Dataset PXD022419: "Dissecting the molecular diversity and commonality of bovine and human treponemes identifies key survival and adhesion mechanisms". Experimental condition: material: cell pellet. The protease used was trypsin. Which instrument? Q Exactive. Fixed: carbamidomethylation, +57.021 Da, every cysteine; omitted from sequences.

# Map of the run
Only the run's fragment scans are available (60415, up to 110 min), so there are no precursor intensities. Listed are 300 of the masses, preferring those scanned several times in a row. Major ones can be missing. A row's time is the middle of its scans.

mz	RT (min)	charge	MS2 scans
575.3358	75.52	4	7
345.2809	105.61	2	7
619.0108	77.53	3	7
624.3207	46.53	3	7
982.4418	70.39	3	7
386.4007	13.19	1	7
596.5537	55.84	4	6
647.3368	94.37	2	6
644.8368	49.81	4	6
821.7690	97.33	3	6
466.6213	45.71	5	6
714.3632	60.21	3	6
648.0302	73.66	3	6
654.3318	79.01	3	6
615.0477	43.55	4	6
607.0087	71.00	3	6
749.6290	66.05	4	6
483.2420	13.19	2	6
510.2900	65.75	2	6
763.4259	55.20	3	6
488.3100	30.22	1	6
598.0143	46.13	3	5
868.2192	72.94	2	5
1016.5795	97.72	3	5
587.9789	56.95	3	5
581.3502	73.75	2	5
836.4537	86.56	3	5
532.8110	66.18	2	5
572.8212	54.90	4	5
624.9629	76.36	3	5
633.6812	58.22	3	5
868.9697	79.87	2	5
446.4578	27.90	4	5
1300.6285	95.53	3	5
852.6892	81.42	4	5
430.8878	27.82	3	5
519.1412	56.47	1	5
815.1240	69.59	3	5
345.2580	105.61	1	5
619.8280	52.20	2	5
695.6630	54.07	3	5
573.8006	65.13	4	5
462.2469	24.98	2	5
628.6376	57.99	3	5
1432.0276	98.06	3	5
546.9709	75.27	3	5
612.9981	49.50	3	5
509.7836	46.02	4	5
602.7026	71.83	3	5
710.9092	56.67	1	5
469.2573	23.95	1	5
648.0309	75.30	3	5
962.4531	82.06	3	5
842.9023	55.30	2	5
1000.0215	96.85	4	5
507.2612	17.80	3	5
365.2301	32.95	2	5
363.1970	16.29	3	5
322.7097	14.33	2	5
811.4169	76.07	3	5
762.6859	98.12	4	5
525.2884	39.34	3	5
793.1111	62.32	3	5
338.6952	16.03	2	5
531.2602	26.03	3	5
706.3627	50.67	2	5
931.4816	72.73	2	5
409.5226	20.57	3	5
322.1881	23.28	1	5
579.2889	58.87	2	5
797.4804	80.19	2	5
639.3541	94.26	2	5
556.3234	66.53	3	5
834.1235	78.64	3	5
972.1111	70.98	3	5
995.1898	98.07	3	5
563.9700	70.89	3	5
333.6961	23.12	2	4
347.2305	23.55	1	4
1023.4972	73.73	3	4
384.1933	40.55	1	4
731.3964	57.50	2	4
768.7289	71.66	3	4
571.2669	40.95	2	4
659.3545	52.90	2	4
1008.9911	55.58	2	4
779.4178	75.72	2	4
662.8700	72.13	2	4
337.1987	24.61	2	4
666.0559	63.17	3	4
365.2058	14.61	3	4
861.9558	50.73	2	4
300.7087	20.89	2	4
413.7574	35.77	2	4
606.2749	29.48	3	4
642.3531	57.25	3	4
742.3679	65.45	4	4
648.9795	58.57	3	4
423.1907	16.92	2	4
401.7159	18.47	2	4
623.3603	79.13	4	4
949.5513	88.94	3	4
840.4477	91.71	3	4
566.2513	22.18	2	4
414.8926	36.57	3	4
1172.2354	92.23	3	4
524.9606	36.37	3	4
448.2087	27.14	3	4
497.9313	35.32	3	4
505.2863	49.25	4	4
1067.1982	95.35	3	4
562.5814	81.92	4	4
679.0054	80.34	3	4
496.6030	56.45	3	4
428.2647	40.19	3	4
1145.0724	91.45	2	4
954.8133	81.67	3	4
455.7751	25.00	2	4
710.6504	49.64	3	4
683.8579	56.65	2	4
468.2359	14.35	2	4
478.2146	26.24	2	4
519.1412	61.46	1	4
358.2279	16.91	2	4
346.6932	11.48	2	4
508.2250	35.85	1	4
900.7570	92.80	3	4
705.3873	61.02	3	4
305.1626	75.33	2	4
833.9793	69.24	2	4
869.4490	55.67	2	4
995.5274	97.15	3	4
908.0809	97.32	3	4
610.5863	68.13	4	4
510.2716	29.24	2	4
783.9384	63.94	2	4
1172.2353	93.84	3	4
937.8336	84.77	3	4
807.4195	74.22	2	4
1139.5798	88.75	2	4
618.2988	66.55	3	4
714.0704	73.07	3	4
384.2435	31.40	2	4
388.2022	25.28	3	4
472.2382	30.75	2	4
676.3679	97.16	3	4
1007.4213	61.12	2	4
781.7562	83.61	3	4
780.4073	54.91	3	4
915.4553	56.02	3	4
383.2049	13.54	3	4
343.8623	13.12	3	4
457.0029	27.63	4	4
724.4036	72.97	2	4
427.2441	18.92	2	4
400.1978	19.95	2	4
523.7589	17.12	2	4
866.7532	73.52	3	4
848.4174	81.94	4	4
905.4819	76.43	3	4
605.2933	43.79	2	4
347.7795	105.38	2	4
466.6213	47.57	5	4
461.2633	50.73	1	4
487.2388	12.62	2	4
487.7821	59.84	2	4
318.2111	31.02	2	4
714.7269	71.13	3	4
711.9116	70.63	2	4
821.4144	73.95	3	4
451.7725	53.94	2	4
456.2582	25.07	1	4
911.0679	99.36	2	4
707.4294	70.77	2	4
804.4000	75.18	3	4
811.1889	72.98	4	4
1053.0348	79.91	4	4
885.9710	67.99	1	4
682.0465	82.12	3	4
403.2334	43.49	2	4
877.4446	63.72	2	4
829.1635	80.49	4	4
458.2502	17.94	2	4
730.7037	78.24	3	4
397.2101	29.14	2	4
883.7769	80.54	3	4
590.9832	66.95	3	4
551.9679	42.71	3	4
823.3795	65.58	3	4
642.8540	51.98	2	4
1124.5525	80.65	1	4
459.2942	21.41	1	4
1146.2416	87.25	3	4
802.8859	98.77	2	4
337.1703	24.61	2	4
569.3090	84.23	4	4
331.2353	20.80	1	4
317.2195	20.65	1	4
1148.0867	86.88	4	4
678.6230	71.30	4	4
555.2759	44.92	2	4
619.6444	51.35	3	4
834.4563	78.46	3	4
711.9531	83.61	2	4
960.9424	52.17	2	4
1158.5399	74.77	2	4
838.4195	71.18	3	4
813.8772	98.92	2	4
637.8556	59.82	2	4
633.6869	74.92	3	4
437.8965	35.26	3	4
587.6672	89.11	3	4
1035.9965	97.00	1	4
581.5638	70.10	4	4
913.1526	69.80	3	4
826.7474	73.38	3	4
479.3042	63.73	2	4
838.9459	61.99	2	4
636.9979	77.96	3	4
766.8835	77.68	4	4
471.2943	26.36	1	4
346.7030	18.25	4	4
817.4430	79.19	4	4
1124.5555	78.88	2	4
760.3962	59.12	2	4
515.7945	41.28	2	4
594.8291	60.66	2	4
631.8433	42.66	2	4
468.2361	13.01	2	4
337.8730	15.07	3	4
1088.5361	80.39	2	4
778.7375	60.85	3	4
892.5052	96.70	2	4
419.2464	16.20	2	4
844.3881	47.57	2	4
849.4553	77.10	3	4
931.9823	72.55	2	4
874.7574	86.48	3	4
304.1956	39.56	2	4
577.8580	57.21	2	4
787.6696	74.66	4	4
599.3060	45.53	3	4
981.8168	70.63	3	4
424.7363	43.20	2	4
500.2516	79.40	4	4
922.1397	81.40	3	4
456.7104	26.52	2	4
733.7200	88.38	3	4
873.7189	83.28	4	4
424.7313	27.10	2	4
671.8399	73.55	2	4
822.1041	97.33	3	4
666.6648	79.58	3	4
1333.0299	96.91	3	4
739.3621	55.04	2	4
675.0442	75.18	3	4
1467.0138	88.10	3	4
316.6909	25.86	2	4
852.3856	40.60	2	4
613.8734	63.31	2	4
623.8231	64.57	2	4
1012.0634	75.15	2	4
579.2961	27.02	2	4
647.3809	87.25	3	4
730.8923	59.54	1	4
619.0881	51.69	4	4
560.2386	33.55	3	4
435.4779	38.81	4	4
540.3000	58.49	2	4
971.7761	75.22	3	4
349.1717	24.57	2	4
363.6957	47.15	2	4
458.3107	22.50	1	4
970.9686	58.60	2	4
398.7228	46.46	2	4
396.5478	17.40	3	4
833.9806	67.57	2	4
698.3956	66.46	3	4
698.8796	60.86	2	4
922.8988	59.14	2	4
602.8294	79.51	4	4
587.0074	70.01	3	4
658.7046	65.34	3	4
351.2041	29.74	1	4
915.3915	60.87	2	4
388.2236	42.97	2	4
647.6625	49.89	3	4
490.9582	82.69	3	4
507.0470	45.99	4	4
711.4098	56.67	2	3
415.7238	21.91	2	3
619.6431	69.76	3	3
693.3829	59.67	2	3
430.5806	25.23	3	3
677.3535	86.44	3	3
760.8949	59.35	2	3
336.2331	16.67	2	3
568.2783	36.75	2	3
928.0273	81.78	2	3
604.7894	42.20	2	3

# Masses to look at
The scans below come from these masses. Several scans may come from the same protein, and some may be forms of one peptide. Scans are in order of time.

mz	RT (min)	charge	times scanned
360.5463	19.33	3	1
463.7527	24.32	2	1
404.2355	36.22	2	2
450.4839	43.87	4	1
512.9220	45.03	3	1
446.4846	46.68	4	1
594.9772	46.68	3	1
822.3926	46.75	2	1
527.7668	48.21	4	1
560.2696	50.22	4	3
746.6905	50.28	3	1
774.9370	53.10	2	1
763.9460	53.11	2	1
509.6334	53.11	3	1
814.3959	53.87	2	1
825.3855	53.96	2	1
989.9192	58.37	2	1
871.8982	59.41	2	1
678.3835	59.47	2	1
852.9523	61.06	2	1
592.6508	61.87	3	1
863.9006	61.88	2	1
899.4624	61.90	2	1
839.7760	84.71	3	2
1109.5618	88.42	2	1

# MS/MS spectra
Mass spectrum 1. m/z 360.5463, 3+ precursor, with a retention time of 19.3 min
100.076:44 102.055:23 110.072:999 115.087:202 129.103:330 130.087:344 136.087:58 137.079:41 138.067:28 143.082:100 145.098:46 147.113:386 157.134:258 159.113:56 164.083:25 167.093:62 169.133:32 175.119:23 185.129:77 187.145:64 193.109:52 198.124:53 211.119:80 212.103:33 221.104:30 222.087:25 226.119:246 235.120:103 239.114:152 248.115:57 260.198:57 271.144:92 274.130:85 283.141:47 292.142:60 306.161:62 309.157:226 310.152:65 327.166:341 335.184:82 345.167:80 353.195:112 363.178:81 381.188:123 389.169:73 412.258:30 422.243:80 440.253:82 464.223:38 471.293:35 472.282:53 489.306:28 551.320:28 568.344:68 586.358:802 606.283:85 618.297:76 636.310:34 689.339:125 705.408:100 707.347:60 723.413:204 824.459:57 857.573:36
ID: LAATHPQTIK
Assignment confidence: near certain
Also possible: nothing close
From: (R)-2-hydroxyglutaryl-CoA dehydratase subunit beta (hgdB, A0A0B7GRP3, Treponema phagedenis)
What each peak is: 110.072 -> Imm-H, 115.087 -> int(AA-CO), 129.103 -> y1-H2O, 130.087 -> y1-NH3, 143.082 -> int(AA), 147.113 -> y1, 157.134 -> a2, 185.129 -> b2, 198.124 -> int(PQ-CO), 211.119 -> int(TH-CO), 221.104 -> int(TH-H2O), 226.119 -> int(PQ), 235.120 -> int(HP), 239.114 -> int(TH), 260.198 -> y2, 292.142 -> int(ATH-H2O), 309.157 -> int(PQT-H2O), 310.152 -> int(ATH), 327.166 -> int(PQT), 363.178 -> int(HPQ), 381.188 -> int(AATH), 440.253 -> int(PQTI), 464.223 -> int(THPQ), 471.293 -> y4-H2O, 472.282 -> y4-NH3, 489.306 -> y4, 568.344 -> y5-H2O, 586.358 -> y5, 705.408 -> y6-H2O, 723.413 -> y6, 824.459 -> y7

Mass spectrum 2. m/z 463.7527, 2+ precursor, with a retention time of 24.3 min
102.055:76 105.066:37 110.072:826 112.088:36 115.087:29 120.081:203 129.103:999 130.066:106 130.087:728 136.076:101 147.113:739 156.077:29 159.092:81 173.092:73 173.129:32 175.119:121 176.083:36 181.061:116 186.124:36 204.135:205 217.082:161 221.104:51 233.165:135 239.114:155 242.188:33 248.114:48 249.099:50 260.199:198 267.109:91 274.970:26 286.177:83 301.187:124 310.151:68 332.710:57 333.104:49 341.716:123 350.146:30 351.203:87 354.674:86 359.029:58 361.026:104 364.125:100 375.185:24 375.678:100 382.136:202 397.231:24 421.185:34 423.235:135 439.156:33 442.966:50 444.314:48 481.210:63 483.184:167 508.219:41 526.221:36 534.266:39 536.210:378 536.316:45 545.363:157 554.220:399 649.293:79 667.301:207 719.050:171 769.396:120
ID: DEHTALLK
Assignment confidence: near certain
Also possible: nothing close
From: (R)-2-hydroxyglutaryl-CoA dehydratase subunit beta (hgdB, A0A0B7GRP3, Treponema phagedenis)
What each peak is: 102.055 -> Imm-E, 110.072 -> Imm-H, 129.103 -> y1-H2O, 130.087 -> y1-NH3, 147.113 -> y1, 173.092 -> int(TA), 217.082 -> a2, 221.104 -> int(HT-H2O), 239.114 -> int(HT), 242.188 -> y2-H2O, 249.099 -> int(EH-H2O), 260.199 -> y2, 267.109 -> int(EH), 286.177 -> int(TAL), 310.151 -> int(HTA), 332.710 -> y6-H2O^2+, 341.716 -> y6^2+, 364.125 -> b3-H2O, 382.136 -> b3, 397.231 -> y7-H2O^2+, 423.235 -> int(HTAL), 444.314 -> y4, 483.184 -> b4, 536.210 -> b5-H2O, 545.363 -> y5, 554.220 -> b5, 649.293 -> b6-H2O, 667.301 -> b6

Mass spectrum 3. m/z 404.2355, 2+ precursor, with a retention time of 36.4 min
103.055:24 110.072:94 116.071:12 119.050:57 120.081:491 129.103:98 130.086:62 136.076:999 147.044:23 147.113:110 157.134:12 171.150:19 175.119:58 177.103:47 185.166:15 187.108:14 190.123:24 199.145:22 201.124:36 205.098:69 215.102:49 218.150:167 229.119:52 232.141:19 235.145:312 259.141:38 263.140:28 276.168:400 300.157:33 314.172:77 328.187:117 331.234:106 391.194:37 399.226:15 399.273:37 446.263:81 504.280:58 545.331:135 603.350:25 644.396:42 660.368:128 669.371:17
ID: YVVDLAK
Assignment confidence: near certain
Also possible: nothing close
From: (R)-2-hydroxyglutaryl-CoA dehydratase subunit beta (hgdB, A0A0B7GRP3, Treponema phagedenis)
What each peak is: 129.103 -> y1-H2O, 130.086 -> y1-NH3, 136.076 -> Imm-Y, 147.113 -> y1, 171.150 -> int(VV-CO), 187.108 -> int(VD-CO), 199.145 -> int(VV), 201.124 -> y2-NH3, 215.102 -> int(VD), 218.150 -> y2, 229.119 -> int(DL), 235.145 -> a2, 263.140 -> b2, 300.157 -> int(DLA), 314.172 -> int(VVD), 328.187 -> int(VDL), 331.234 -> y3, 399.226 -> int(VDLA), 446.263 -> y4, 545.331 -> y5, 644.396 -> y6
Further peaks fit a co-eluting peptide: FGVIDTR, charge 2, m/z 404.22; its peaks: 175.119 -> y1, 205.098 -> b2, 276.168 -> y2, 391.194 -> y3, 504.280 -> y4, 603.350 -> y5, 660.368 -> y6

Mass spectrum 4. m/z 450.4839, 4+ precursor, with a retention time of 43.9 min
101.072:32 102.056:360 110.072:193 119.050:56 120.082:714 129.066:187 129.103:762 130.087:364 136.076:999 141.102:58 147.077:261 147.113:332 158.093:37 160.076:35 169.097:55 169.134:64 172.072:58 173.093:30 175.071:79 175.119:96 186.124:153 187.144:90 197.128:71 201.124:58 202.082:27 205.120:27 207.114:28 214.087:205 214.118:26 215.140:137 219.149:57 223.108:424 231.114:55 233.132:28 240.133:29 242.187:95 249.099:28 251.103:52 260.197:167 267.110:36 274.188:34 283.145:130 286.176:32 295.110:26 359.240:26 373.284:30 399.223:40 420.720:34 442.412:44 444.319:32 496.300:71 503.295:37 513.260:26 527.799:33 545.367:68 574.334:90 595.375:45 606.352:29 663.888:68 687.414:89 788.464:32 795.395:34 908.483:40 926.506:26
Relative to scan 2, this peptide measures about 872.42 Da heavier. Shared peaks include scan 2's y1, y2, y4 and y5.
ID: SSYFM(+15.99)LKDEHTALLK
Assignment confidence: near certain
Also possible: nothing close
From: (R)-2-hydroxyglutaryl-CoA dehydratase subunit beta (hgdB, A0A0B7GRP3, Treponema phagedenis)
What each peak is: 102.056 -> Imm-E, 110.072 -> Imm-H, 120.082 -> Imm-F, 129.103 -> y1-H2O, 130.087 -> y1-NH3, 136.076 -> Imm-Y, 147.077 -> a2, 147.113 -> y1, 173.093 -> int(TA), 175.071 -> b2, 187.144 -> y3^2+, 223.108 -> int(SY-CO), 242.187 -> y2-H2O, 249.099 -> int(EH-H2O), 251.103 -> int(SY), 260.197 -> y2, 267.110 -> int(EH), 286.176 -> int(TAL), 295.110 -> int(FM(+15.99)), 373.284 -> y3, 444.319 -> y4, 527.799 -> y9^2+, 545.367 -> y5, 908.483 -> y8-H2O

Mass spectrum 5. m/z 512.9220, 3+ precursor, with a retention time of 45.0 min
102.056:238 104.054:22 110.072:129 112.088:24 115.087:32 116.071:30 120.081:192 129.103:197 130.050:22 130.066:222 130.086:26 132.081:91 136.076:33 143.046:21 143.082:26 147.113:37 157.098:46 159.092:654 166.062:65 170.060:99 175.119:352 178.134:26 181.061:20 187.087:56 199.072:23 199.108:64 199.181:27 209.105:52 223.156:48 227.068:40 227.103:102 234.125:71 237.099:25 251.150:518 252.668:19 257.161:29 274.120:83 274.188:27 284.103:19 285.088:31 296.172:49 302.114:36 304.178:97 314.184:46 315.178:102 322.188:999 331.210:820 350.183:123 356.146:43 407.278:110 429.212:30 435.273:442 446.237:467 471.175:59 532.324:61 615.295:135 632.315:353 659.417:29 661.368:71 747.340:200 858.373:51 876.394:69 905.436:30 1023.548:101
ID: LHALPEEDWDGVR
Assignment confidence: near certain
Also possible: nothing close
From: (R)-2-hydroxyglutaryl-CoA dehydratase subunit beta (hgdB, A0A0B7GRP3, Treponema phagedenis)
What each peak is: 102.056 -> Imm-E, 110.072 -> Imm-H, 112.088 -> Imm-R-NH3, 129.103 -> int(GV-CO), 157.098 -> int(GV), 159.092 -> Imm-W, 175.119 -> y1, 199.108 -> int(PE-CO), 209.105 -> int(HA), 223.156 -> a2, 227.103 -> int(PE), 251.150 -> b2, 257.161 -> y2-NH3, 274.120 -> int(DW-CO), 274.188 -> y2, 302.114 -> int(DW), 304.178 -> b3-H2O, 314.184 -> y3-NH3, 322.188 -> b3, 331.210 -> y3, 356.146 -> int(PEE), 407.278 -> a4, 429.212 -> y4-NH3, 435.273 -> b4, 446.237 -> y4, 471.175 -> int(PEED), 532.324 -> b5, 615.295 -> y5-NH3, 632.315 -> y5, 661.368 -> b6, 747.340 -> y6, 858.373 -> y7-H2O, 876.394 -> y7, 905.436 -> b8

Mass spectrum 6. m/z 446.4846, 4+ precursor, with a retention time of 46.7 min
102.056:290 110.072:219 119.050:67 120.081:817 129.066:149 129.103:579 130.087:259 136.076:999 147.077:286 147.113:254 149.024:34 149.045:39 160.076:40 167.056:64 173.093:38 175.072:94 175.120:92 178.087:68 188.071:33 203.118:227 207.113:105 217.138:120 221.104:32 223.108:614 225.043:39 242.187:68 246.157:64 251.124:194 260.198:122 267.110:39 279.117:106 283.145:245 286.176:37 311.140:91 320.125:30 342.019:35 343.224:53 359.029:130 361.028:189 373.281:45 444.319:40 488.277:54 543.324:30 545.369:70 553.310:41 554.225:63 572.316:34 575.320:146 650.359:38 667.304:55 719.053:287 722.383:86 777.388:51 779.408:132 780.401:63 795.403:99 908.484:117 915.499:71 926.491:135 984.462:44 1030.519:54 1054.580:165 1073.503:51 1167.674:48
Compared with scan 4, this peptide measures about 16.00 Da lighter. Recurring here: scan 4's b2, y1, y2, y3, y4 and y5.
ID: SSYFMLKDEHTALLK
Assignment confidence: near certain
Also possible: nothing close
From: (R)-2-hydroxyglutaryl-CoA dehydratase subunit beta (hgdB, A0A0B7GRP3, Treponema phagedenis)
What each peak is: 102.056 -> Imm-E, 110.072 -> Imm-H, 120.081 -> Imm-F, 129.103 -> y1-H2O, 130.087 -> y1-NH3, 136.076 -> Imm-Y, 147.077 -> a2, 147.113 -> y1, 173.093 -> int(TA), 175.072 -> b2, 242.187 -> y2-H2O, 251.124 -> int(FM-CO), 260.198 -> y2, 267.110 -> int(EH), 279.117 -> int(FM), 283.145 -> int(YF-CO), 286.176 -> int(TAL), 311.140 -> int(YF), 320.125 -> b3-H2O, 373.281 -> y3, 444.319 -> y4, 545.369 -> y5, 908.484 -> y8-H2O, 926.491 -> y8, 1054.580 -> y9, 1167.674 -> y10

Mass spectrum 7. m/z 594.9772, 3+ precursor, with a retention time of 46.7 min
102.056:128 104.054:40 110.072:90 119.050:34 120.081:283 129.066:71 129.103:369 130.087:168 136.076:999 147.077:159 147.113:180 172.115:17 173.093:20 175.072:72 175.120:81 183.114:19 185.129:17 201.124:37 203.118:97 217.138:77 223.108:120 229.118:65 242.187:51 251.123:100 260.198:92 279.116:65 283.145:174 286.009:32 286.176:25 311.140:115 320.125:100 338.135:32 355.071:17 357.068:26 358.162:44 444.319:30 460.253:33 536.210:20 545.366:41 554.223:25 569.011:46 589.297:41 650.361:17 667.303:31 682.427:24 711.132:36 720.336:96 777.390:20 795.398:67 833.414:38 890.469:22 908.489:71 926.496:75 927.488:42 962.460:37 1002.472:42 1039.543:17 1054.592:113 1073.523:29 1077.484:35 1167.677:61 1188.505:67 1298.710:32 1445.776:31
The same neutral mass as scan 6, in a different charge state and at about the same time. Shared peaks include scan 6's b2, y1, y2, y4, y5, y8, y9 and y10.
ID: SSYFMLKDEHTALLK
Assignment confidence: near certain
Also possible: nothing close
From: (R)-2-hydroxyglutaryl-CoA dehydratase subunit beta (hgdB, A0A0B7GRP3, Treponema phagedenis)
What each peak is: 102.056 -> Imm-E, 104.054 -> Imm-M, 110.072 -> Imm-H, 120.081 -> Imm-F, 129.103 -> y1-H2O, 130.087 -> y1-NH3, 136.076 -> Imm-Y, 147.077 -> a2, 147.113 -> y1, 173.093 -> int(TA), 175.072 -> b2, 185.129 -> int(AL), 242.187 -> y2-H2O, 251.123 -> int(FM-CO), 260.198 -> y2, 279.116 -> int(FM), 283.145 -> int(YF-CO), 286.176 -> int(TAL), 311.140 -> int(YF), 320.125 -> b3-H2O, 338.135 -> b3, 444.319 -> y4, 545.366 -> y5, 589.297 -> precursor-NH3^3+, 682.427 -> y6, 908.489 -> y8-H2O, 926.496 -> y8, 1054.592 -> y9, 1167.677 -> y10, 1298.710 -> y11, 1445.776 -> y12

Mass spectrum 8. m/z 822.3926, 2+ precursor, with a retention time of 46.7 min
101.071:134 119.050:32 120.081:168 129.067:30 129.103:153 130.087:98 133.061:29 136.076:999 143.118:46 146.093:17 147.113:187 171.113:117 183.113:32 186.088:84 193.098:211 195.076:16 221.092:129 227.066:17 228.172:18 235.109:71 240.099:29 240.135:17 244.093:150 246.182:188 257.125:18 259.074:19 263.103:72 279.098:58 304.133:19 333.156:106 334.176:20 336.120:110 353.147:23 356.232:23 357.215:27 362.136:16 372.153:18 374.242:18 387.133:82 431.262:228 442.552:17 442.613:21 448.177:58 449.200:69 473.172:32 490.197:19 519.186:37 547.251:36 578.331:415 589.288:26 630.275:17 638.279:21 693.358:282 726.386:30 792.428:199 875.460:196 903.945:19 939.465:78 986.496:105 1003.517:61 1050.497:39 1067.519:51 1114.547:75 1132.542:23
ID: IGYDQQM(+15.99)VDFGQVK
Assignment confidence: near certain
Also possible: nothing close
From: (R)-2-hydroxyglutaryl-CoA dehydratase subunit beta (hgdB, A0A0B7GRP3, Treponema phagedenis)
What each peak is: 101.071 -> Imm-Q, 120.081 -> Imm-F, 129.103 -> y1-H2O, 130.087 -> y1-NH3, 136.076 -> Imm-Y, 143.118 -> a2, 147.113 -> y1, 171.113 -> b2, 186.088 -> int(GQ), 193.098 -> int(GY-CO), 221.092 -> int(GY), 228.172 -> y2-H2O, 235.109 -> int(DF-CO), 244.093 -> int(DQ), 246.182 -> y2, 257.125 -> int(QQ), 263.103 -> int(DF), 279.098 -> int(YD), 333.156 -> int(FGQ), 334.176 -> b3, 336.120 -> int(GYD), 356.232 -> y3-H2O, 357.215 -> y3-NH3, 362.136 -> int(M(+15.99)VD), 372.153 -> int(DQQ), 374.242 -> y3, 431.262 -> y4, 449.200 -> b4, 490.197 -> int(QM(+15.99)VD), 519.186 -> int(DQQM(+15.99)), 578.331 -> y5, 589.288 -> y10-H2O^2+, 693.358 -> y6, 792.428 -> y7, 875.460 -> y8-CH4SO, 939.465 -> y8, 1003.517 -> y9-CH4SO, 1050.497 -> y9-NH3, 1067.519 -> y9

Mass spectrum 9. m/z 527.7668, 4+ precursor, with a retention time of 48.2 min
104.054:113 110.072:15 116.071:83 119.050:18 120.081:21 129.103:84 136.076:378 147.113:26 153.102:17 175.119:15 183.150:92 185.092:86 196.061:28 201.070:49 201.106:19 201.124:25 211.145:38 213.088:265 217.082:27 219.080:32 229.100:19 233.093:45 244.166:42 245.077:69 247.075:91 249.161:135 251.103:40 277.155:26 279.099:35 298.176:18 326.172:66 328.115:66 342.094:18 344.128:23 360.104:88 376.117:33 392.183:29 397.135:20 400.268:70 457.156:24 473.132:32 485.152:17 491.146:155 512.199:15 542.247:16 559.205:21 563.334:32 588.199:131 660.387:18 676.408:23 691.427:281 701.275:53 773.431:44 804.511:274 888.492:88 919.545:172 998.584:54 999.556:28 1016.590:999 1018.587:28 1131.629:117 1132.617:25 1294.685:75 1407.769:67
ID: MDEDPILYDPDIYKRPK
Assignment confidence: near certain
Also possible: nothing close
From: (R)-2-hydroxyglutaryl-CoA dehydratase subunit beta (hgdB, A0A0B7GRP3, Treponema phagedenis)
What each peak is: 104.054 -> Imm-M, 129.103 -> y1-H2O, 136.076 -> Imm-Y, 147.113 -> y1, 183.150 -> int(PI-CO), 185.092 -> int(DP-CO), 211.145 -> int(PI), 213.088 -> int(DP), 217.082 -> int(DE-CO), 219.080 -> a2, 244.166 -> y2, 245.077 -> int(DE), 247.075 -> b2, 249.161 -> int(LY-CO), 251.103 -> int(YD-CO), 277.155 -> int(LY), 279.099 -> int(YD), 326.172 -> int(DPI), 328.115 -> int(DPD), 342.094 -> int(DED-H2O), 360.104 -> int(DED), 376.117 -> b3, 392.183 -> int(LYD), 400.268 -> y3, 457.156 -> int(DEDP), 473.132 -> b4-H2O, 491.146 -> b4, 588.199 -> b5, 691.427 -> y5, 773.431 -> int(PDIYKR), 804.511 -> y6, 919.545 -> y7, 998.584 -> y8-H2O, 999.556 -> y8-NH3, 1016.590 -> y8, 1131.629 -> y9, 1294.685 -> y10, 1407.769 -> y11

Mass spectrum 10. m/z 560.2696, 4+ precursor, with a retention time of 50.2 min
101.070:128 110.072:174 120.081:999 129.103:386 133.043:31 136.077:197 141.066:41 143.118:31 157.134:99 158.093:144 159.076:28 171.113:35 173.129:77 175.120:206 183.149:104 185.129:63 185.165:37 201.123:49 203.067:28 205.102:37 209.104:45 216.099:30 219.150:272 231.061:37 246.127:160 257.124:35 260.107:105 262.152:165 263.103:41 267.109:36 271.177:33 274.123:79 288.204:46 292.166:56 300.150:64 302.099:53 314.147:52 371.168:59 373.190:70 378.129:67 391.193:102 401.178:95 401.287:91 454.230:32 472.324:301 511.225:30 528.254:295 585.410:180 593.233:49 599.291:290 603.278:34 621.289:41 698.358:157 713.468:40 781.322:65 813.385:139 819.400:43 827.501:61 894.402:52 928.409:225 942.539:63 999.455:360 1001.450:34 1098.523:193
ID: VFDDYKVCIVADDVAHESR
Assignment confidence: near certain
Also possible: nothing close
From: (R)-2-hydroxyglutaryl-CoA dehydratase subunit beta (hgdB, A0A0B7GRP3, Treponema phagedenis)
What each peak is: 110.072 -> Imm-H, 120.081 -> Imm-F, 133.043 -> Imm-C(cam), 136.077 -> Imm-Y, 143.118 -> int(VA-CO), 158.093 -> y1-NH3, 171.113 -> int(VA), 175.120 -> y1, 203.067 -> int(DD-CO), 209.104 -> int(AH), 219.150 -> a2, 231.061 -> int(DD), 246.127 -> int(CI-CO), 260.107 -> int(VC), 262.152 -> y2, 263.103 -> int(FD), 267.109 -> int(HE), 274.123 -> int(CI), 292.166 -> int(YK), 300.150 -> y5^2+, 302.099 -> int(ADD), 373.190 -> int(VCI), 378.129 -> int(FDD), 391.193 -> y3, 511.225 -> y4-NH3, 528.254 -> y4, 599.291 -> y5, 698.358 -> y6, 813.385 -> y7, 928.409 -> y8, 999.455 -> y9, 1098.523 -> y10
Further peaks fit a co-eluting peptide: NAQSPIQDNQIALIR, charge 3, m/z 560.97; its peaks: 288.204 -> y2, 314.147 -> b3, 401.178 -> b4, 401.287 -> y3, 472.324 -> y4, 585.410 -> y5, 713.468 -> y6, 942.539 -> y8

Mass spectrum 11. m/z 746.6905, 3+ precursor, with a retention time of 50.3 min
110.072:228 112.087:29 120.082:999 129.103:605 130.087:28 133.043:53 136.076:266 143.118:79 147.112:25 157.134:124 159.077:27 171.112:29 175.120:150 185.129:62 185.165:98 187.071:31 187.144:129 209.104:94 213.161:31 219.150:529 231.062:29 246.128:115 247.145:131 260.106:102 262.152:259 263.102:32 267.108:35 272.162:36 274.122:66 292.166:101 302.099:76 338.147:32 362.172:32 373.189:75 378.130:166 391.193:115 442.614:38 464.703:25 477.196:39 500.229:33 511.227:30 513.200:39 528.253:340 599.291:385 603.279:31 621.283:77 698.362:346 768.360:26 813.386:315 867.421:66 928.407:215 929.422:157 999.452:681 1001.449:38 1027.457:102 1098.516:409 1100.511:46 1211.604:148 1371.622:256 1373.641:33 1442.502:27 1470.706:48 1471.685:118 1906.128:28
Same neutral mass as scan 10, at another charge and at about the same time. Recurring here: that scan's y3, y4, y5, y6, y7, y8, y9 and y10.
ID: VFDDYKVCIVADDVAHESR
Assignment confidence: near certain
Also possible: nothing close
From: (R)-2-hydroxyglutaryl-CoA dehydratase subunit beta (hgdB, A0A0B7GRP3, Treponema phagedenis)
What each peak is: 110.072 -> Imm-H, 112.087 -> Imm-R-NH3, 120.082 -> Imm-F, 133.043 -> Imm-C(cam), 136.076 -> Imm-Y, 143.118 -> int(VA-CO), 159.077 -> int(AD-CO), 171.112 -> int(VA), 175.120 -> y1, 185.165 -> int(IV-CO), 187.071 -> int(AD), 209.104 -> int(AH), 213.161 -> int(IV), 219.150 -> a2, 231.062 -> int(DD), 246.128 -> int(CI-CO), 247.145 -> b2, 260.106 -> int(VC), 262.152 -> y2, 263.102 -> int(FD), 267.108 -> int(HE), 274.122 -> int(CI), 292.166 -> int(YK), 302.099 -> int(ADD), 338.147 -> int(AHE), 362.172 -> b3, 373.189 -> y3-H2O, 378.130 -> int(FDD), 391.193 -> y3, 477.196 -> b4, 500.229 -> y9^2+, 511.227 -> y4-NH3, 528.253 -> y4, 599.291 -> y5, 698.362 -> y6, 768.360 -> b6, 813.386 -> y7, 867.421 -> b7, 928.407 -> y8, 999.452 -> y9, 1027.457 -> b8, 1098.516 -> y10, 1211.604 -> y11, 1371.622 -> y12, 1470.706 -> y13

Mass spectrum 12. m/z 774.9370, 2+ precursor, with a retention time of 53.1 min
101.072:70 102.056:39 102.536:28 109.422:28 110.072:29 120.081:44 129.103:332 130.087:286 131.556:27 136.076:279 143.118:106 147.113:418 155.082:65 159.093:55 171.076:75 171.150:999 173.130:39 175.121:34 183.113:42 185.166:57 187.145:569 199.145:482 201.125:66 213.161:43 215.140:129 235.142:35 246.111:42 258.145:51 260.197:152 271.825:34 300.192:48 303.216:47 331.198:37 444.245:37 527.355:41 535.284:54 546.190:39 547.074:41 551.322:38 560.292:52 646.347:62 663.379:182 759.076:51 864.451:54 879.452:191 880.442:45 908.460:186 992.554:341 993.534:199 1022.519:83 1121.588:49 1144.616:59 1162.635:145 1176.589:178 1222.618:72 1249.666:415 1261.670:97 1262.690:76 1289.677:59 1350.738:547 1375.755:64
ID: VVTSGIITDNPGLLK and a sodium ion in place of a proton (+21.982 Da), position not fixed by the fragments
Assignment confidence: very likely
Also possible: nothing close
From: (R)-2-hydroxyglutaryl-CoA dehydratase subunit beta (hgdB, A0A0B7GRP3, Treponema phagedenis)
What each peak is: 129.103 -> y1-H2O, 130.087 -> y1-NH3, 147.113 -> y1, 155.082 -> int(PG), 171.150 -> a2, 173.130 -> int(VT-CO), 183.113 -> int(VT-H2O), 187.145 -> int(IT-CO), 199.145 -> b2, 201.125 -> int(VT), 215.140 -> int(IT), 246.111 -> int(TSG), 258.145 -> int(SGI), 260.197 -> y2, 300.192 -> b3, 444.245 -> b5, 527.355 -> y5, 879.452 -> y8, 908.460 -> b9, 992.554 -> y9, 1022.519 -> b10, 1144.616 -> y11-H2O, 1162.635 -> y11, 1176.589 -> b12, 1249.666 -> y12, 1289.677 -> b13, 1350.738 -> y13

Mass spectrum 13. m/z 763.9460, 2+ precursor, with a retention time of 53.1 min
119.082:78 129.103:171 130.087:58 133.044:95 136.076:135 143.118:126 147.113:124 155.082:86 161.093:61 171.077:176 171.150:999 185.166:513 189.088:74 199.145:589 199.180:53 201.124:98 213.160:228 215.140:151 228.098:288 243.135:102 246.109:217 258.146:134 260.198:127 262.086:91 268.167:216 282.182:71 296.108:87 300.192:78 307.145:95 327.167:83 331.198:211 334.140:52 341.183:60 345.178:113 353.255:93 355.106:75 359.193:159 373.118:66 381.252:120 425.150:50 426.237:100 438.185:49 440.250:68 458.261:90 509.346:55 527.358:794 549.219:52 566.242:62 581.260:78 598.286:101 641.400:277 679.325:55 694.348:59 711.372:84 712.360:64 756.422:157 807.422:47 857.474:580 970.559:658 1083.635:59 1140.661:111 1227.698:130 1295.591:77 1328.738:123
Against scan 12, this peptide measures about 21.98 Da lighter. The peaks in common include scan 12's b2, b3, y1, y2 and y5. Shifted by that mass: scan 12's y8 to 857.474, y9 to 970.559, y11 to 1140.661, y12 to 1227.698, y13 to 1328.738.
ID: VVTSGIITDNPGLLK
Assignment confidence: near certain
Also possible: nothing close
From: (R)-2-hydroxyglutaryl-CoA dehydratase subunit beta (hgdB, A0A0B7GRP3, Treponema phagedenis)
What each peak is: 129.103 -> y1-H2O, 130.087 -> y1-NH3, 147.113 -> y1, 155.082 -> int(PG), 161.093 -> int(TS-CO), 171.077 -> int(TS-H2O), 171.150 -> a2, 189.088 -> int(TS), 199.145 -> b2, 201.124 -> int(VT), 215.140 -> int(IT), 228.098 -> int(TSG-H2O), 246.109 -> int(TSG), 258.146 -> int(SGI), 260.198 -> y2, 268.167 -> int(PGL), 282.182 -> b3-H2O, 300.192 -> b3, 345.178 -> int(VTSG), 359.193 -> int(TSGI), 381.252 -> int(PGLL), 426.237 -> b5-H2O, 527.358 -> y5, 641.400 -> y6, 756.422 -> y7, 857.474 -> y8, 970.559 -> y9, 1083.635 -> y10, 1140.661 -> y11, 1227.698 -> y12, 1328.738 -> y13
Further peaks fit a co-eluting peptide: VIIETCYLTEEEKIQMCK, charge 3, m/z 763.04; its peaks: 213.160 -> b2, 307.145 -> y2, 438.185 -> y3, 566.242 -> y4, 679.325 -> y5, 807.422 -> y6

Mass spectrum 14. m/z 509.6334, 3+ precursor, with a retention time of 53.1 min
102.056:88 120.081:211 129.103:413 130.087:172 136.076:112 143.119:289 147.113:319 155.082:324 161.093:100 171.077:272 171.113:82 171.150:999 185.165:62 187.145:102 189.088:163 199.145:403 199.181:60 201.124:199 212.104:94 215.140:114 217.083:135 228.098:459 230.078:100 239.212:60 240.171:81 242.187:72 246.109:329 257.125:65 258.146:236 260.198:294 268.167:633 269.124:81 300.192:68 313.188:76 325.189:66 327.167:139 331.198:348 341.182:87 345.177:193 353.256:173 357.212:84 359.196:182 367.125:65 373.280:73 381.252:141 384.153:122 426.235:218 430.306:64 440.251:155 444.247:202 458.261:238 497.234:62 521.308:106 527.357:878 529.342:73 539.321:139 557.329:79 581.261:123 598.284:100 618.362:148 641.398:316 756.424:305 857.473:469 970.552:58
The same neutral mass as scan 13, at another charge and at about the same time. Recurring here: that scan's b3, y1, y2, y5, y6, y7, y8 and y9.
ID: VVTSGIITDNPGLLK
Assignment confidence: near certain
Also possible: nothing close
From: (R)-2-hydroxyglutaryl-CoA dehydratase subunit beta (hgdB, A0A0B7GRP3, Treponema phagedenis)
What each peak is: 129.103 -> y1-H2O, 130.087 -> y1-NH3, 143.119 -> int(GI-CO), 147.113 -> y1, 155.082 -> int(PG), 161.093 -> int(TS-CO), 171.077 -> int(TS-H2O), 171.113 -> int(GI), 171.150 -> a2, 187.145 -> y3^2+, 189.088 -> int(TS), 199.145 -> b2, 201.124 -> int(VT), 212.104 -> int(NP), 215.140 -> int(IT), 217.083 -> int(TD), 228.098 -> int(TSG-H2O), 230.078 -> int(DN), 242.187 -> y2-H2O, 246.109 -> int(TSG), 258.146 -> int(SGI), 260.198 -> y2, 268.167 -> int(PGL), 269.124 -> int(NPG), 300.192 -> b3, 345.177 -> int(VTSG), 359.196 -> int(TSGI), 373.280 -> y3, 381.252 -> int(PGLL), 384.153 -> int(DNPG), 426.235 -> b5-H2O, 430.306 -> y4, 444.247 -> b5, 527.357 -> y5, 539.321 -> b6-H2O, 557.329 -> b6, 641.398 -> y6, 756.424 -> y7, 857.473 -> y8, 970.552 -> y9

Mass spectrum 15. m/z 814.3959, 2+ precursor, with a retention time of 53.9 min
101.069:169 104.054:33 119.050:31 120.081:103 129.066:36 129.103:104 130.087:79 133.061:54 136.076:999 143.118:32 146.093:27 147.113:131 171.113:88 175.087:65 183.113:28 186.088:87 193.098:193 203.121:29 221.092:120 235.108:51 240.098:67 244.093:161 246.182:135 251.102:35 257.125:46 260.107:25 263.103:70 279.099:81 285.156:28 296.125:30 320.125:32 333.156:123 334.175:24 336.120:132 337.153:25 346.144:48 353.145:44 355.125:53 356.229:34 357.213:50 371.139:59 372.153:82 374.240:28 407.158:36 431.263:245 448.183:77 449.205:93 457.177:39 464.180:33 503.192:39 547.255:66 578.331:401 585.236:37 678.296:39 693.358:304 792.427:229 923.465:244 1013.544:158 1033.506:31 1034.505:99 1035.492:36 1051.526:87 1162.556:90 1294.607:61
Relative to scan 8, this peptide measures about 15.99 Da lighter. Recurring here: that scan's b4, y1, y2, y3, y4, y5, y6 and y7. Moved by the same mass: that scan's y8 to 923.465, y9 to 1051.526.
ID: IGYDQQMVDFGQVK
Assignment confidence: near certain
Also possible: nothing close
From: (R)-2-hydroxyglutaryl-CoA dehydratase subunit beta (hgdB, A0A0B7GRP3, Treponema phagedenis)
What each peak is: 104.054 -> Imm-M, 120.081 -> Imm-F, 129.103 -> y1-H2O, 130.087 -> y1-NH3, 136.076 -> Imm-Y, 143.118 -> a2, 147.113 -> y1, 171.113 -> b2, 186.088 -> int(GQ), 193.098 -> int(GY-CO), 221.092 -> int(GY), 235.108 -> int(DF-CO), 244.093 -> int(DQ), 246.182 -> y2, 251.102 -> int(YD-CO), 257.125 -> int(QQ), 260.107 -> int(QM), 263.103 -> int(DF), 279.099 -> int(YD), 285.156 -> int(GQV), 320.125 -> int(DFG), 333.156 -> int(FGQ), 334.175 -> b3, 336.120 -> int(GYD), 346.144 -> int(MVD), 356.229 -> y3-H2O, 357.213 -> y3-NH3, 372.153 -> int(DQQ), 374.240 -> y3, 407.158 -> int(YDQ), 431.263 -> y4, 448.183 -> int(DFGQ), 449.205 -> b4, 464.180 -> int(GYDQ), 503.192 -> int(DQQM), 578.331 -> y5, 693.358 -> y6, 792.427 -> y7, 923.465 -> y8, 1034.505 -> y9-NH3, 1051.526 -> y9, 1162.556 -> y10-NH3, 1294.607 -> y11

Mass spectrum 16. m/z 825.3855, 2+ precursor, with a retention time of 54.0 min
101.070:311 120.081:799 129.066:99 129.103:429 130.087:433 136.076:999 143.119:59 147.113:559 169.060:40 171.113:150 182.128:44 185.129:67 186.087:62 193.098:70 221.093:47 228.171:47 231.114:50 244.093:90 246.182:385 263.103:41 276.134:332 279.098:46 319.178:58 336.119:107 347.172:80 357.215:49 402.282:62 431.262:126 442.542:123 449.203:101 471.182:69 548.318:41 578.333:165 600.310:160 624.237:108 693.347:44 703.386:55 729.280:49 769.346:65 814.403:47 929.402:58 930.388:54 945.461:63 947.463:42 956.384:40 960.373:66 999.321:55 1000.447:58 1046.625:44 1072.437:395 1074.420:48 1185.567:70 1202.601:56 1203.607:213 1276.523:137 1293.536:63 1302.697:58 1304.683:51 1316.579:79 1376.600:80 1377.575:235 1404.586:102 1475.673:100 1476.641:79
Against scan 15, the neutral mass is about 21.98 Da heavier. The peaks in common include that scan's b2, b4, y1, y2, y4 and y5. Shifted by that mass: scan 15's y7 to 814.403, y8 to 945.461, y11 to 1316.579.
ID: IGYDQQMVDFGQVK plus a sodium ion in place of a proton (+21.982 Da), site not determined
Assignment confidence: very likely
Also possible: nothing close
From: (R)-2-hydroxyglutaryl-CoA dehydratase subunit beta (hgdB, A0A0B7GRP3, Treponema phagedenis)
What each peak is: 101.070 -> Imm-Q, 120.081 -> Imm-F, 129.103 -> y1-H2O, 130.087 -> y1-NH3, 136.076 -> Imm-Y, 143.119 -> a2, 147.113 -> y1, 171.113 -> b2, 186.087 -> int(GQ), 193.098 -> int(GY-CO), 221.093 -> int(GY), 228.171 -> y2-H2O, 231.114 -> int(MV), 244.093 -> int(DQ), 246.182 -> y2, 279.098 -> int(YD), 336.119 -> int(GYD), 357.215 -> y3-NH3, 431.262 -> y4, 449.203 -> b4, 578.333 -> y5, 814.403 -> y7, 945.461 -> y8, 1072.437 -> b9, 1276.523 -> b11, 1316.579 -> y11, 1376.600 -> a12, 1404.586 -> b12

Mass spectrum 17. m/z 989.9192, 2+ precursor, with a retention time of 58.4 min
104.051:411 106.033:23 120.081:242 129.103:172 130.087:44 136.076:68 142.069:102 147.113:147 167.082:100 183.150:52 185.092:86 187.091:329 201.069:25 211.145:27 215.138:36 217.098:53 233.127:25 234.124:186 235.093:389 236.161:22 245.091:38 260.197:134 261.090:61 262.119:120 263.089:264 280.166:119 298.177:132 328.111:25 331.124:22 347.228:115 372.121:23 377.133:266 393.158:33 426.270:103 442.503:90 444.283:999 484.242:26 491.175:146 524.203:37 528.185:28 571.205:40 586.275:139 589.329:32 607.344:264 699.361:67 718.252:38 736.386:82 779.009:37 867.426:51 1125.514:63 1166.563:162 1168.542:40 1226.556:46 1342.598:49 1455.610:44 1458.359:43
ID: MMNFNDTEEMEYPSLK
Assignment confidence: near certain
Also possible: nothing close
From: (R)-2-hydroxyglutaryl-CoA dehydratase subunit beta (hgdB, A0A0B7GRP3, Treponema phagedenis)
What each peak is: 104.051 -> Imm-M, 120.081 -> Imm-F, 129.103 -> y1-H2O, 130.087 -> y1-NH3, 136.076 -> Imm-Y, 147.113 -> y1, 167.082 -> int(PS-H2O), 185.092 -> int(PS), 234.124 -> int(NF-CO), 235.093 -> a2, 260.197 -> y2, 261.090 -> int(EM), 262.119 -> int(NF), 263.089 -> b2, 280.166 -> int(PSL-H2O), 298.177 -> int(PSL), 331.124 -> int(NDT), 347.228 -> y3, 377.133 -> b3, 393.158 -> int(MNF), 426.270 -> y4-H2O, 444.283 -> y4, 524.203 -> b4, 589.329 -> y5-H2O, 607.344 -> y5, 736.386 -> y6, 867.426 -> y7, 1125.514 -> y9, 1226.556 -> y10, 1455.610 -> y12

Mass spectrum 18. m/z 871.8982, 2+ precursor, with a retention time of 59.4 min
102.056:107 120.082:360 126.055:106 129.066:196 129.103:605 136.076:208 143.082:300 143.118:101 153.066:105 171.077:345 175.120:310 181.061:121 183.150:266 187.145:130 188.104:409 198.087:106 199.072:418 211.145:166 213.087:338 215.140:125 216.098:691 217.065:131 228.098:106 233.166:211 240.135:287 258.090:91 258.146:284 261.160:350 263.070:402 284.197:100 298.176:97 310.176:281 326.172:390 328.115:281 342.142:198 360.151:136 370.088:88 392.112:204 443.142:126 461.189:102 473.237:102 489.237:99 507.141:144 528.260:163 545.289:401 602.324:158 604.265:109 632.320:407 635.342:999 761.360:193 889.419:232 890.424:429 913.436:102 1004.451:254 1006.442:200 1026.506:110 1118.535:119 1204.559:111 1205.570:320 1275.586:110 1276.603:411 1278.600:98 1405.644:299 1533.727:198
ID: M(+15.99)DEDPILYDPDIYK
Assignment confidence: near certain
Also possible: nothing close
From: (R)-2-hydroxyglutaryl-CoA dehydratase subunit beta (hgdB, A0A0B7GRP3, Treponema phagedenis)
What each peak is: 102.056 -> Imm-E, 129.103 -> y1-H2O, 136.076 -> Imm-Y, 199.072 -> b2-CH4SO, 263.070 -> b2, 310.176 -> y2, 328.115 -> b3-CH4SO, 392.112 -> b3, 443.142 -> b4-CH4SO, 507.141 -> b4, 635.342 -> y5, 913.436 -> y7, 1026.506 -> y8

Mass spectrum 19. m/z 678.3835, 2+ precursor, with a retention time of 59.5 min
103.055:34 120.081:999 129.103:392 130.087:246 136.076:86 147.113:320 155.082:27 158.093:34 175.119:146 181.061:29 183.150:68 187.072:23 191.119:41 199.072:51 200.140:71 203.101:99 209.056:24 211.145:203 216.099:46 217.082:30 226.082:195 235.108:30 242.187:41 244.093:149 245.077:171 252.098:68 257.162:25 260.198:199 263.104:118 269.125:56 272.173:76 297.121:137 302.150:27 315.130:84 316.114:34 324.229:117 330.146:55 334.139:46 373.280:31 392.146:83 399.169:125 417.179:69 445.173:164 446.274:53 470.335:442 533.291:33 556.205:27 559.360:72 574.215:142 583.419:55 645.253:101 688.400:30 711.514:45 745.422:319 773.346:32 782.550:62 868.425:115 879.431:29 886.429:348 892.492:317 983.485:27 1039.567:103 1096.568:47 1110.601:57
ID: (-17.03)-QAFDEAKIPLIK
Assignment confidence: near certain
Also possible: nothing close
From: (R)-2-hydroxyglutaryl-CoA dehydratase subunit beta (hgdB, A0A0B7GRP3, Treponema phagedenis)
What each peak is: 120.081 -> Imm-F, 129.103 -> y1-H2O, 130.087 -> y1-NH3, 147.113 -> y1, 155.082 -> a2, 183.150 -> int(IP-CO), 200.140 -> int(AK), 211.145 -> int(IP), 217.082 -> int(DE-CO), 235.108 -> int(FD-CO), 242.187 -> y2-H2O, 245.077 -> int(DE), 260.198 -> y2, 263.104 -> int(FD), 302.150 -> a3, 316.114 -> int(DEA), 324.229 -> int(IPL), 330.146 -> b3, 334.139 -> int(AFD), 373.280 -> y3, 392.146 -> int(FDE), 417.179 -> a4, 445.173 -> b4, 470.335 -> y4, 556.205 -> b5-H2O, 574.215 -> b5, 583.419 -> y5, 645.253 -> b6, 711.514 -> y6, 773.346 -> b7, 782.550 -> y7, 868.425 -> b8-H2O, 886.429 -> b8, 983.485 -> b9, 1096.568 -> b10
Further peaks fit a co-eluting peptide: ENAFFGEITAVR, charge 2, m/z 677.35; its peaks: 175.119 -> y1, 244.093 -> b2, 315.130 -> b3, 446.274 -> y4, 559.360 -> y5, 688.400 -> y6, 745.422 -> y7, 892.492 -> y8, 1110.601 -> y10

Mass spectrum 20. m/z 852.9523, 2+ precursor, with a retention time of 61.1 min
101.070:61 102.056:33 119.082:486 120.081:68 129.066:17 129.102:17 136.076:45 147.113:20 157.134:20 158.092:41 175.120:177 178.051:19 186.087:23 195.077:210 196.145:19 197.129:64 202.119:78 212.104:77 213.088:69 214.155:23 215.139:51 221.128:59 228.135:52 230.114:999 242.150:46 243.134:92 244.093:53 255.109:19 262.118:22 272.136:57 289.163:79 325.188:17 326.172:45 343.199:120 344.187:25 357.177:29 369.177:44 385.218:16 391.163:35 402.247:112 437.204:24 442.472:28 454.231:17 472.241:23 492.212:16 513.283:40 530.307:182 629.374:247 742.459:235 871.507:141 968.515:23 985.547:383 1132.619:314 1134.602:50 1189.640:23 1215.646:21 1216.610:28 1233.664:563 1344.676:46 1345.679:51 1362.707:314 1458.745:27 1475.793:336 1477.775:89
ID: TQLETFNEIVQLNR
Assignment confidence: near certain
Also possible: nothing close
From: (R)-2-hydroxyglutaryl-CoA dehydratase subunit beta (hgdB, A0A0B7GRP3, Treponema phagedenis)
What each peak is: 101.070 -> Imm-Q, 102.056 -> Imm-E, 120.081 -> Imm-F, 158.092 -> y1-NH3, 175.120 -> y1, 202.119 -> a2, 212.104 -> b2-H2O, 213.088 -> b2-NH3, 214.155 -> int(QL-CO), 215.139 -> int(LE-CO), 228.135 -> int(VQ), 230.114 -> b2, 242.150 -> int(QL), 243.134 -> int(LE), 244.093 -> int(NE), 262.118 -> int(FN), 272.136 -> y2-NH3, 289.163 -> y2, 325.188 -> b3-H2O, 326.172 -> b3-NH3, 343.199 -> b3, 357.177 -> int(NEI), 385.218 -> y3-NH3, 391.163 -> int(FNE), 402.247 -> y3, 454.231 -> b4-H2O, 472.241 -> b4, 492.212 -> int(ETFN), 513.283 -> y4-NH3, 530.307 -> y4, 629.374 -> y5, 742.459 -> y6, 871.507 -> y7, 968.515 -> y8-NH3, 985.547 -> y8, 1132.619 -> y9, 1215.646 -> y10-H2O, 1233.664 -> y10, 1345.679 -> y11-NH3, 1362.707 -> y11, 1475.793 -> y12

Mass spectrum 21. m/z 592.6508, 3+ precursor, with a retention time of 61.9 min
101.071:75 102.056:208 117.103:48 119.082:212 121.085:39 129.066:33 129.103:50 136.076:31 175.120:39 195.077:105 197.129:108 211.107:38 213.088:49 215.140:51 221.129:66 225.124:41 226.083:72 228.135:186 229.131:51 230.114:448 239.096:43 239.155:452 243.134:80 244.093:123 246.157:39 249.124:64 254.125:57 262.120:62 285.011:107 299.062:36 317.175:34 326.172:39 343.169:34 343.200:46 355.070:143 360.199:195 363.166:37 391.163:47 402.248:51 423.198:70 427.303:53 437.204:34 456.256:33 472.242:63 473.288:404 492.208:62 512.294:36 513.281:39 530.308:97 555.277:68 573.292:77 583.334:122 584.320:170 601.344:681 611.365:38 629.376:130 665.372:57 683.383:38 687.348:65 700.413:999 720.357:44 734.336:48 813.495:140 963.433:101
Relative to scan 20, this peptide measures about 71.04 Da heavier. The peaks in common include scan 20's b2, b3 and b4. Shifted by that mass: that scan's y1 to 246.157 (y2 here), y2 to 360.199 (y3 here), y3 to 473.288 (y4 here), y4 to 601.344 (y5 here), y5 to 700.413 (y6 here).
ID: TQLETFNEIVQLNRA
Assignment confidence: near certain
Also possible: nothing close
From: (R)-2-hydroxyglutaryl-CoA dehydratase subunit beta (hgdB, A0A0B7GRP3, Treponema phagedenis)
What each peak is: 101.071 -> Imm-Q, 102.056 -> Imm-E, 213.088 -> b2-NH3, 215.140 -> int(LE-CO), 221.129 -> int(TF-CO), 225.124 -> int(LE-H2O), 226.083 -> int(NE-H2O), 228.135 -> int(VQ), 229.131 -> y2-NH3, 230.114 -> b2, 243.134 -> int(LE), 244.093 -> int(NE), 246.157 -> y2, 249.124 -> int(TF), 262.120 -> int(FN), 326.172 -> b3-NH3, 343.169 -> y3-NH3, 343.200 -> b3, 360.199 -> y3, 363.166 -> int(TFN), 391.163 -> int(FNE), 456.256 -> y4-NH3, 472.242 -> b4, 473.288 -> y4, 492.208 -> int(ETFN), 512.294 -> int(QLNR), 555.277 -> b5-H2O, 573.292 -> b5, 584.320 -> y5-NH3, 601.344 -> y5, 683.383 -> y6-NH3, 700.413 -> y6, 720.357 -> b6, 813.495 -> y7, 963.433 -> b8

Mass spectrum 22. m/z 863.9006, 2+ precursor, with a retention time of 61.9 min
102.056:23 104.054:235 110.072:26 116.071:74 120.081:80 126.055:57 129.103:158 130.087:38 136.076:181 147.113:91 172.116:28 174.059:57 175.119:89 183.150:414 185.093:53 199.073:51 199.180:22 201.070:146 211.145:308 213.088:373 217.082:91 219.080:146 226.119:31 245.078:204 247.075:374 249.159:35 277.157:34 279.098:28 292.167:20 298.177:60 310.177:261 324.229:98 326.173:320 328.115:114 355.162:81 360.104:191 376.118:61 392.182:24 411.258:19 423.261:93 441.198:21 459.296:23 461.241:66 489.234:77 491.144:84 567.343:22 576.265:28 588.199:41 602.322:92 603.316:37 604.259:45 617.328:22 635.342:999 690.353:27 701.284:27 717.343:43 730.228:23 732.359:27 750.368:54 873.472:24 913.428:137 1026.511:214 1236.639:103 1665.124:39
Against scan 18, this peptide measures about 16.00 Da lighter. Recurring here: that scan's y2, y5, y7 and y8. Shifted by that mass: that scan's b2 to 247.075, b3 to 376.118, b4 to 491.144.
ID: MDEDPILYDPDIYK
Assignment confidence: near certain
Also possible: nothing close
From: (R)-2-hydroxyglutaryl-CoA dehydratase subunit beta (hgdB, A0A0B7GRP3, Treponema phagedenis)
What each peak is: 102.056 -> Imm-E, 104.054 -> Imm-M, 129.103 -> y1-H2O, 130.087 -> y1-NH3, 136.076 -> Imm-Y, 147.113 -> y1, 183.150 -> int(PI-CO), 185.093 -> int(DP-CO), 211.145 -> int(PI), 213.088 -> int(DP), 217.082 -> int(DE-CO), 219.080 -> a2, 245.078 -> int(DE), 247.075 -> b2, 249.159 -> int(LY-CO), 277.157 -> int(LY), 279.098 -> int(YD), 292.167 -> y2-H2O, 310.177 -> y2, 324.229 -> int(PIL), 326.173 -> int(DPI), 328.115 -> int(DPD), 360.104 -> int(DED), 376.118 -> b3, 392.182 -> int(LYD), 423.261 -> y3, 441.198 -> int(DPDI), 489.234 -> int(LYDP), 491.144 -> b4, 588.199 -> b5, 602.322 -> int(PILYD), 617.328 -> y5-H2O, 635.342 -> y5, 701.284 -> b6, 732.359 -> y6-H2O, 750.368 -> y6, 913.428 -> y7, 1026.511 -> y8

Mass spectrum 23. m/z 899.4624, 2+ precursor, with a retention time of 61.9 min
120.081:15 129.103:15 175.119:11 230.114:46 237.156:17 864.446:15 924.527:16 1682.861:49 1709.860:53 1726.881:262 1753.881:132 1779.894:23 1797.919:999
ID: TQLETFNEIVQLNRA, carrying a sodium ion in place of a proton (+21.982 Da) at an undetermined site
Assignment confidence: toss-up
Also possible: nothing close
From: (R)-2-hydroxyglutaryl-CoA dehydratase subunit beta (hgdB, A0A0B7GRP3, Treponema phagedenis), if the peptide is right
What each peak is: 120.081 -> Imm-F, 230.114 -> b2, 924.527 -> y8-H2O, 1797.919 -> precursor

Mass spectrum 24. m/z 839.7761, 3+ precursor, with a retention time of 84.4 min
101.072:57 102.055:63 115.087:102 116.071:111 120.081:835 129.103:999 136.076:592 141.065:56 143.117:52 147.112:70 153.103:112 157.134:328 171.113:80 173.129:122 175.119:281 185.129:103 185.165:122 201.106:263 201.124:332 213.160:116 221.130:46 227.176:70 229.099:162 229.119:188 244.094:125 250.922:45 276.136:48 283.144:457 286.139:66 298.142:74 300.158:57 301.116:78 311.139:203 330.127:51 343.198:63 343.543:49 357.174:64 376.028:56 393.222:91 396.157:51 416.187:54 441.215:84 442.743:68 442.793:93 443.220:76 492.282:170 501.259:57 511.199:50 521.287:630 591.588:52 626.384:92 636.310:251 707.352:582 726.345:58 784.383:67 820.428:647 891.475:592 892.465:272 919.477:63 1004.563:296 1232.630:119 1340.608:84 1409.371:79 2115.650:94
ID: GLKVDIDLSIDDPMLALADQFAR picked at isotope +1
Assignment confidence: near certain
Also possible: nothing close
From: (R)-2-hydroxyglutaryl-CoA dehydratase subunit beta (hgdB, A0A0B7GRP3, Treponema phagedenis)
What each peak is: 101.072 -> Imm-Q, 120.081 -> Imm-F, 143.117 -> a2, 153.103 -> b2-H2O, 157.134 -> int(LA-CO), 171.113 -> b2, 173.129 -> int(LS-CO), 175.119 -> y1, 185.129 -> int(LA), 201.106 -> int(PM-CO), 201.124 -> int(LS), 229.099 -> int(PM), 229.119 -> int(DI), 244.094 -> int(DQ), 276.136 -> int(QF), 300.158 -> int(LAD), 343.198 -> int(KVD), 393.222 -> y3, 521.287 -> y4, 626.384 -> b6, 636.310 -> y5, 707.352 -> y6, 820.428 -> y7, 891.475 -> y8, 1004.563 -> y9, 1232.630 -> y11

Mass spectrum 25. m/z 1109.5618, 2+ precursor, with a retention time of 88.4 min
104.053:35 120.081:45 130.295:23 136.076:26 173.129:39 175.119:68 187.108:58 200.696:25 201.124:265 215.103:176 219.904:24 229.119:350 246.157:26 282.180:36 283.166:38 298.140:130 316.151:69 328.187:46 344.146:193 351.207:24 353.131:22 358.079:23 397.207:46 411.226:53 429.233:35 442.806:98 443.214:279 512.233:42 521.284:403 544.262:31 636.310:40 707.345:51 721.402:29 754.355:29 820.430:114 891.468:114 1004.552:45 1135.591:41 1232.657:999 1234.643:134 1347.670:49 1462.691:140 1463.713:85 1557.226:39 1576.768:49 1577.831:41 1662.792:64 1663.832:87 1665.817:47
ID: VDIDLSIDDPMLALADQFAR
Assignment confidence: near certain
Also possible: nothing close
From: (R)-2-hydroxyglutaryl-CoA dehydratase subunit beta (hgdB, A0A0B7GRP3, Treponema phagedenis)
What each peak is: 104.053 -> Imm-M, 120.081 -> Imm-F, 173.129 -> int(LS-CO), 175.119 -> y1, 187.108 -> a2, 201.124 -> int(LS), 215.103 -> b2, 229.119 -> int(DI), 246.157 -> y2, 298.140 -> int(DLS-H2O), 316.151 -> int(DLS), 328.187 -> b3, 344.146 -> int(DID), 429.233 -> int(IDLS), 443.214 -> b4, 521.284 -> y4, 636.310 -> y5, 707.345 -> y6, 820.430 -> y7, 891.468 -> y8, 1004.552 -> y9, 1135.591 -> y10, 1232.657 -> y11, 1347.670 -> y12, 1462.691 -> y13

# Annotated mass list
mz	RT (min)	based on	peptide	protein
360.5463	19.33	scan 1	LAATHPQTIK	hgdB
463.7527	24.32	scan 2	DEHTALLK	hgdB
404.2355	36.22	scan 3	YVVDLAK	hgdB
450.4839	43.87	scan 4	SSYFM(+15.99)LKDEHTALLK	hgdB
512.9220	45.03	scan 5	LHALPEEDWDGVR	hgdB
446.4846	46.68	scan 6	SSYFMLKDEHTALLK	hgdB
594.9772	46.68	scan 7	SSYFMLKDEHTALLK	hgdB
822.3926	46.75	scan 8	IGYDQQM(+15.99)VDFGQVK	hgdB
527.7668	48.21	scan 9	MDEDPILYDPDIYKRPK	hgdB
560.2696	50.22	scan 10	VFDDYKVCIVADDVAHESR	hgdB
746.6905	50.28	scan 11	VFDDYKVCIVADDVAHESR	hgdB
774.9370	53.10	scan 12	VVTSGIITDNPGLLK plus a sodium ion in place of a proton (+21.982 Da), site not determined	hgdB
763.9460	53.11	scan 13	VVTSGIITDNPGLLK	hgdB
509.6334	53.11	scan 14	VVTSGIITDNPGLLK	hgdB
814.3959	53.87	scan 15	IGYDQQMVDFGQVK	hgdB
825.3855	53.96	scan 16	IGYDQQMVDFGQVK with a sodium ion in place of a proton (+21.982 Da) (unlocalised)	hgdB
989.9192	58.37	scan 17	MMNFNDTEEMEYPSLK	hgdB
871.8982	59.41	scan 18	M(+15.99)DEDPILYDPDIYK	hgdB
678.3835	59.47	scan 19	(-17.03)-QAFDEAKIPLIK	hgdB
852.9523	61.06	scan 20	TQLETFNEIVQLNR	hgdB
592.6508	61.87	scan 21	TQLETFNEIVQLNRA	hgdB
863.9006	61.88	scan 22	MDEDPILYDPDIYK	hgdB
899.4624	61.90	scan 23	TQLETFNEIVQLNRA, carrying a sodium ion in place of a proton (+21.982 Da) at an undetermined site (only a guess)	hgdB, if the peptide is right
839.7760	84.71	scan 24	GLKVDIDLSIDDPMLALADQFAR picked at isotope +1	hgdB
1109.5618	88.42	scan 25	VDIDLSIDDPMLALADQFAR	hgdB

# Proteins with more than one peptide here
- Scans 1, 2, 3, 4, 5, 6, 7, 8, 9, 10, 11, 12, 13, 14, 15, 16, 17, 18, 19, 20, 21, 22, 24 and 25: 16 peptides of (R)-2-hydroxyglutaryl-CoA dehydratase subunit beta (hgdB, A0A0B7GRP3, Treponema phagedenis). These scans cover residues 183-192, 202-216, 222-315 and 326-382 of its 382 residues. Scan 23 may belong here too.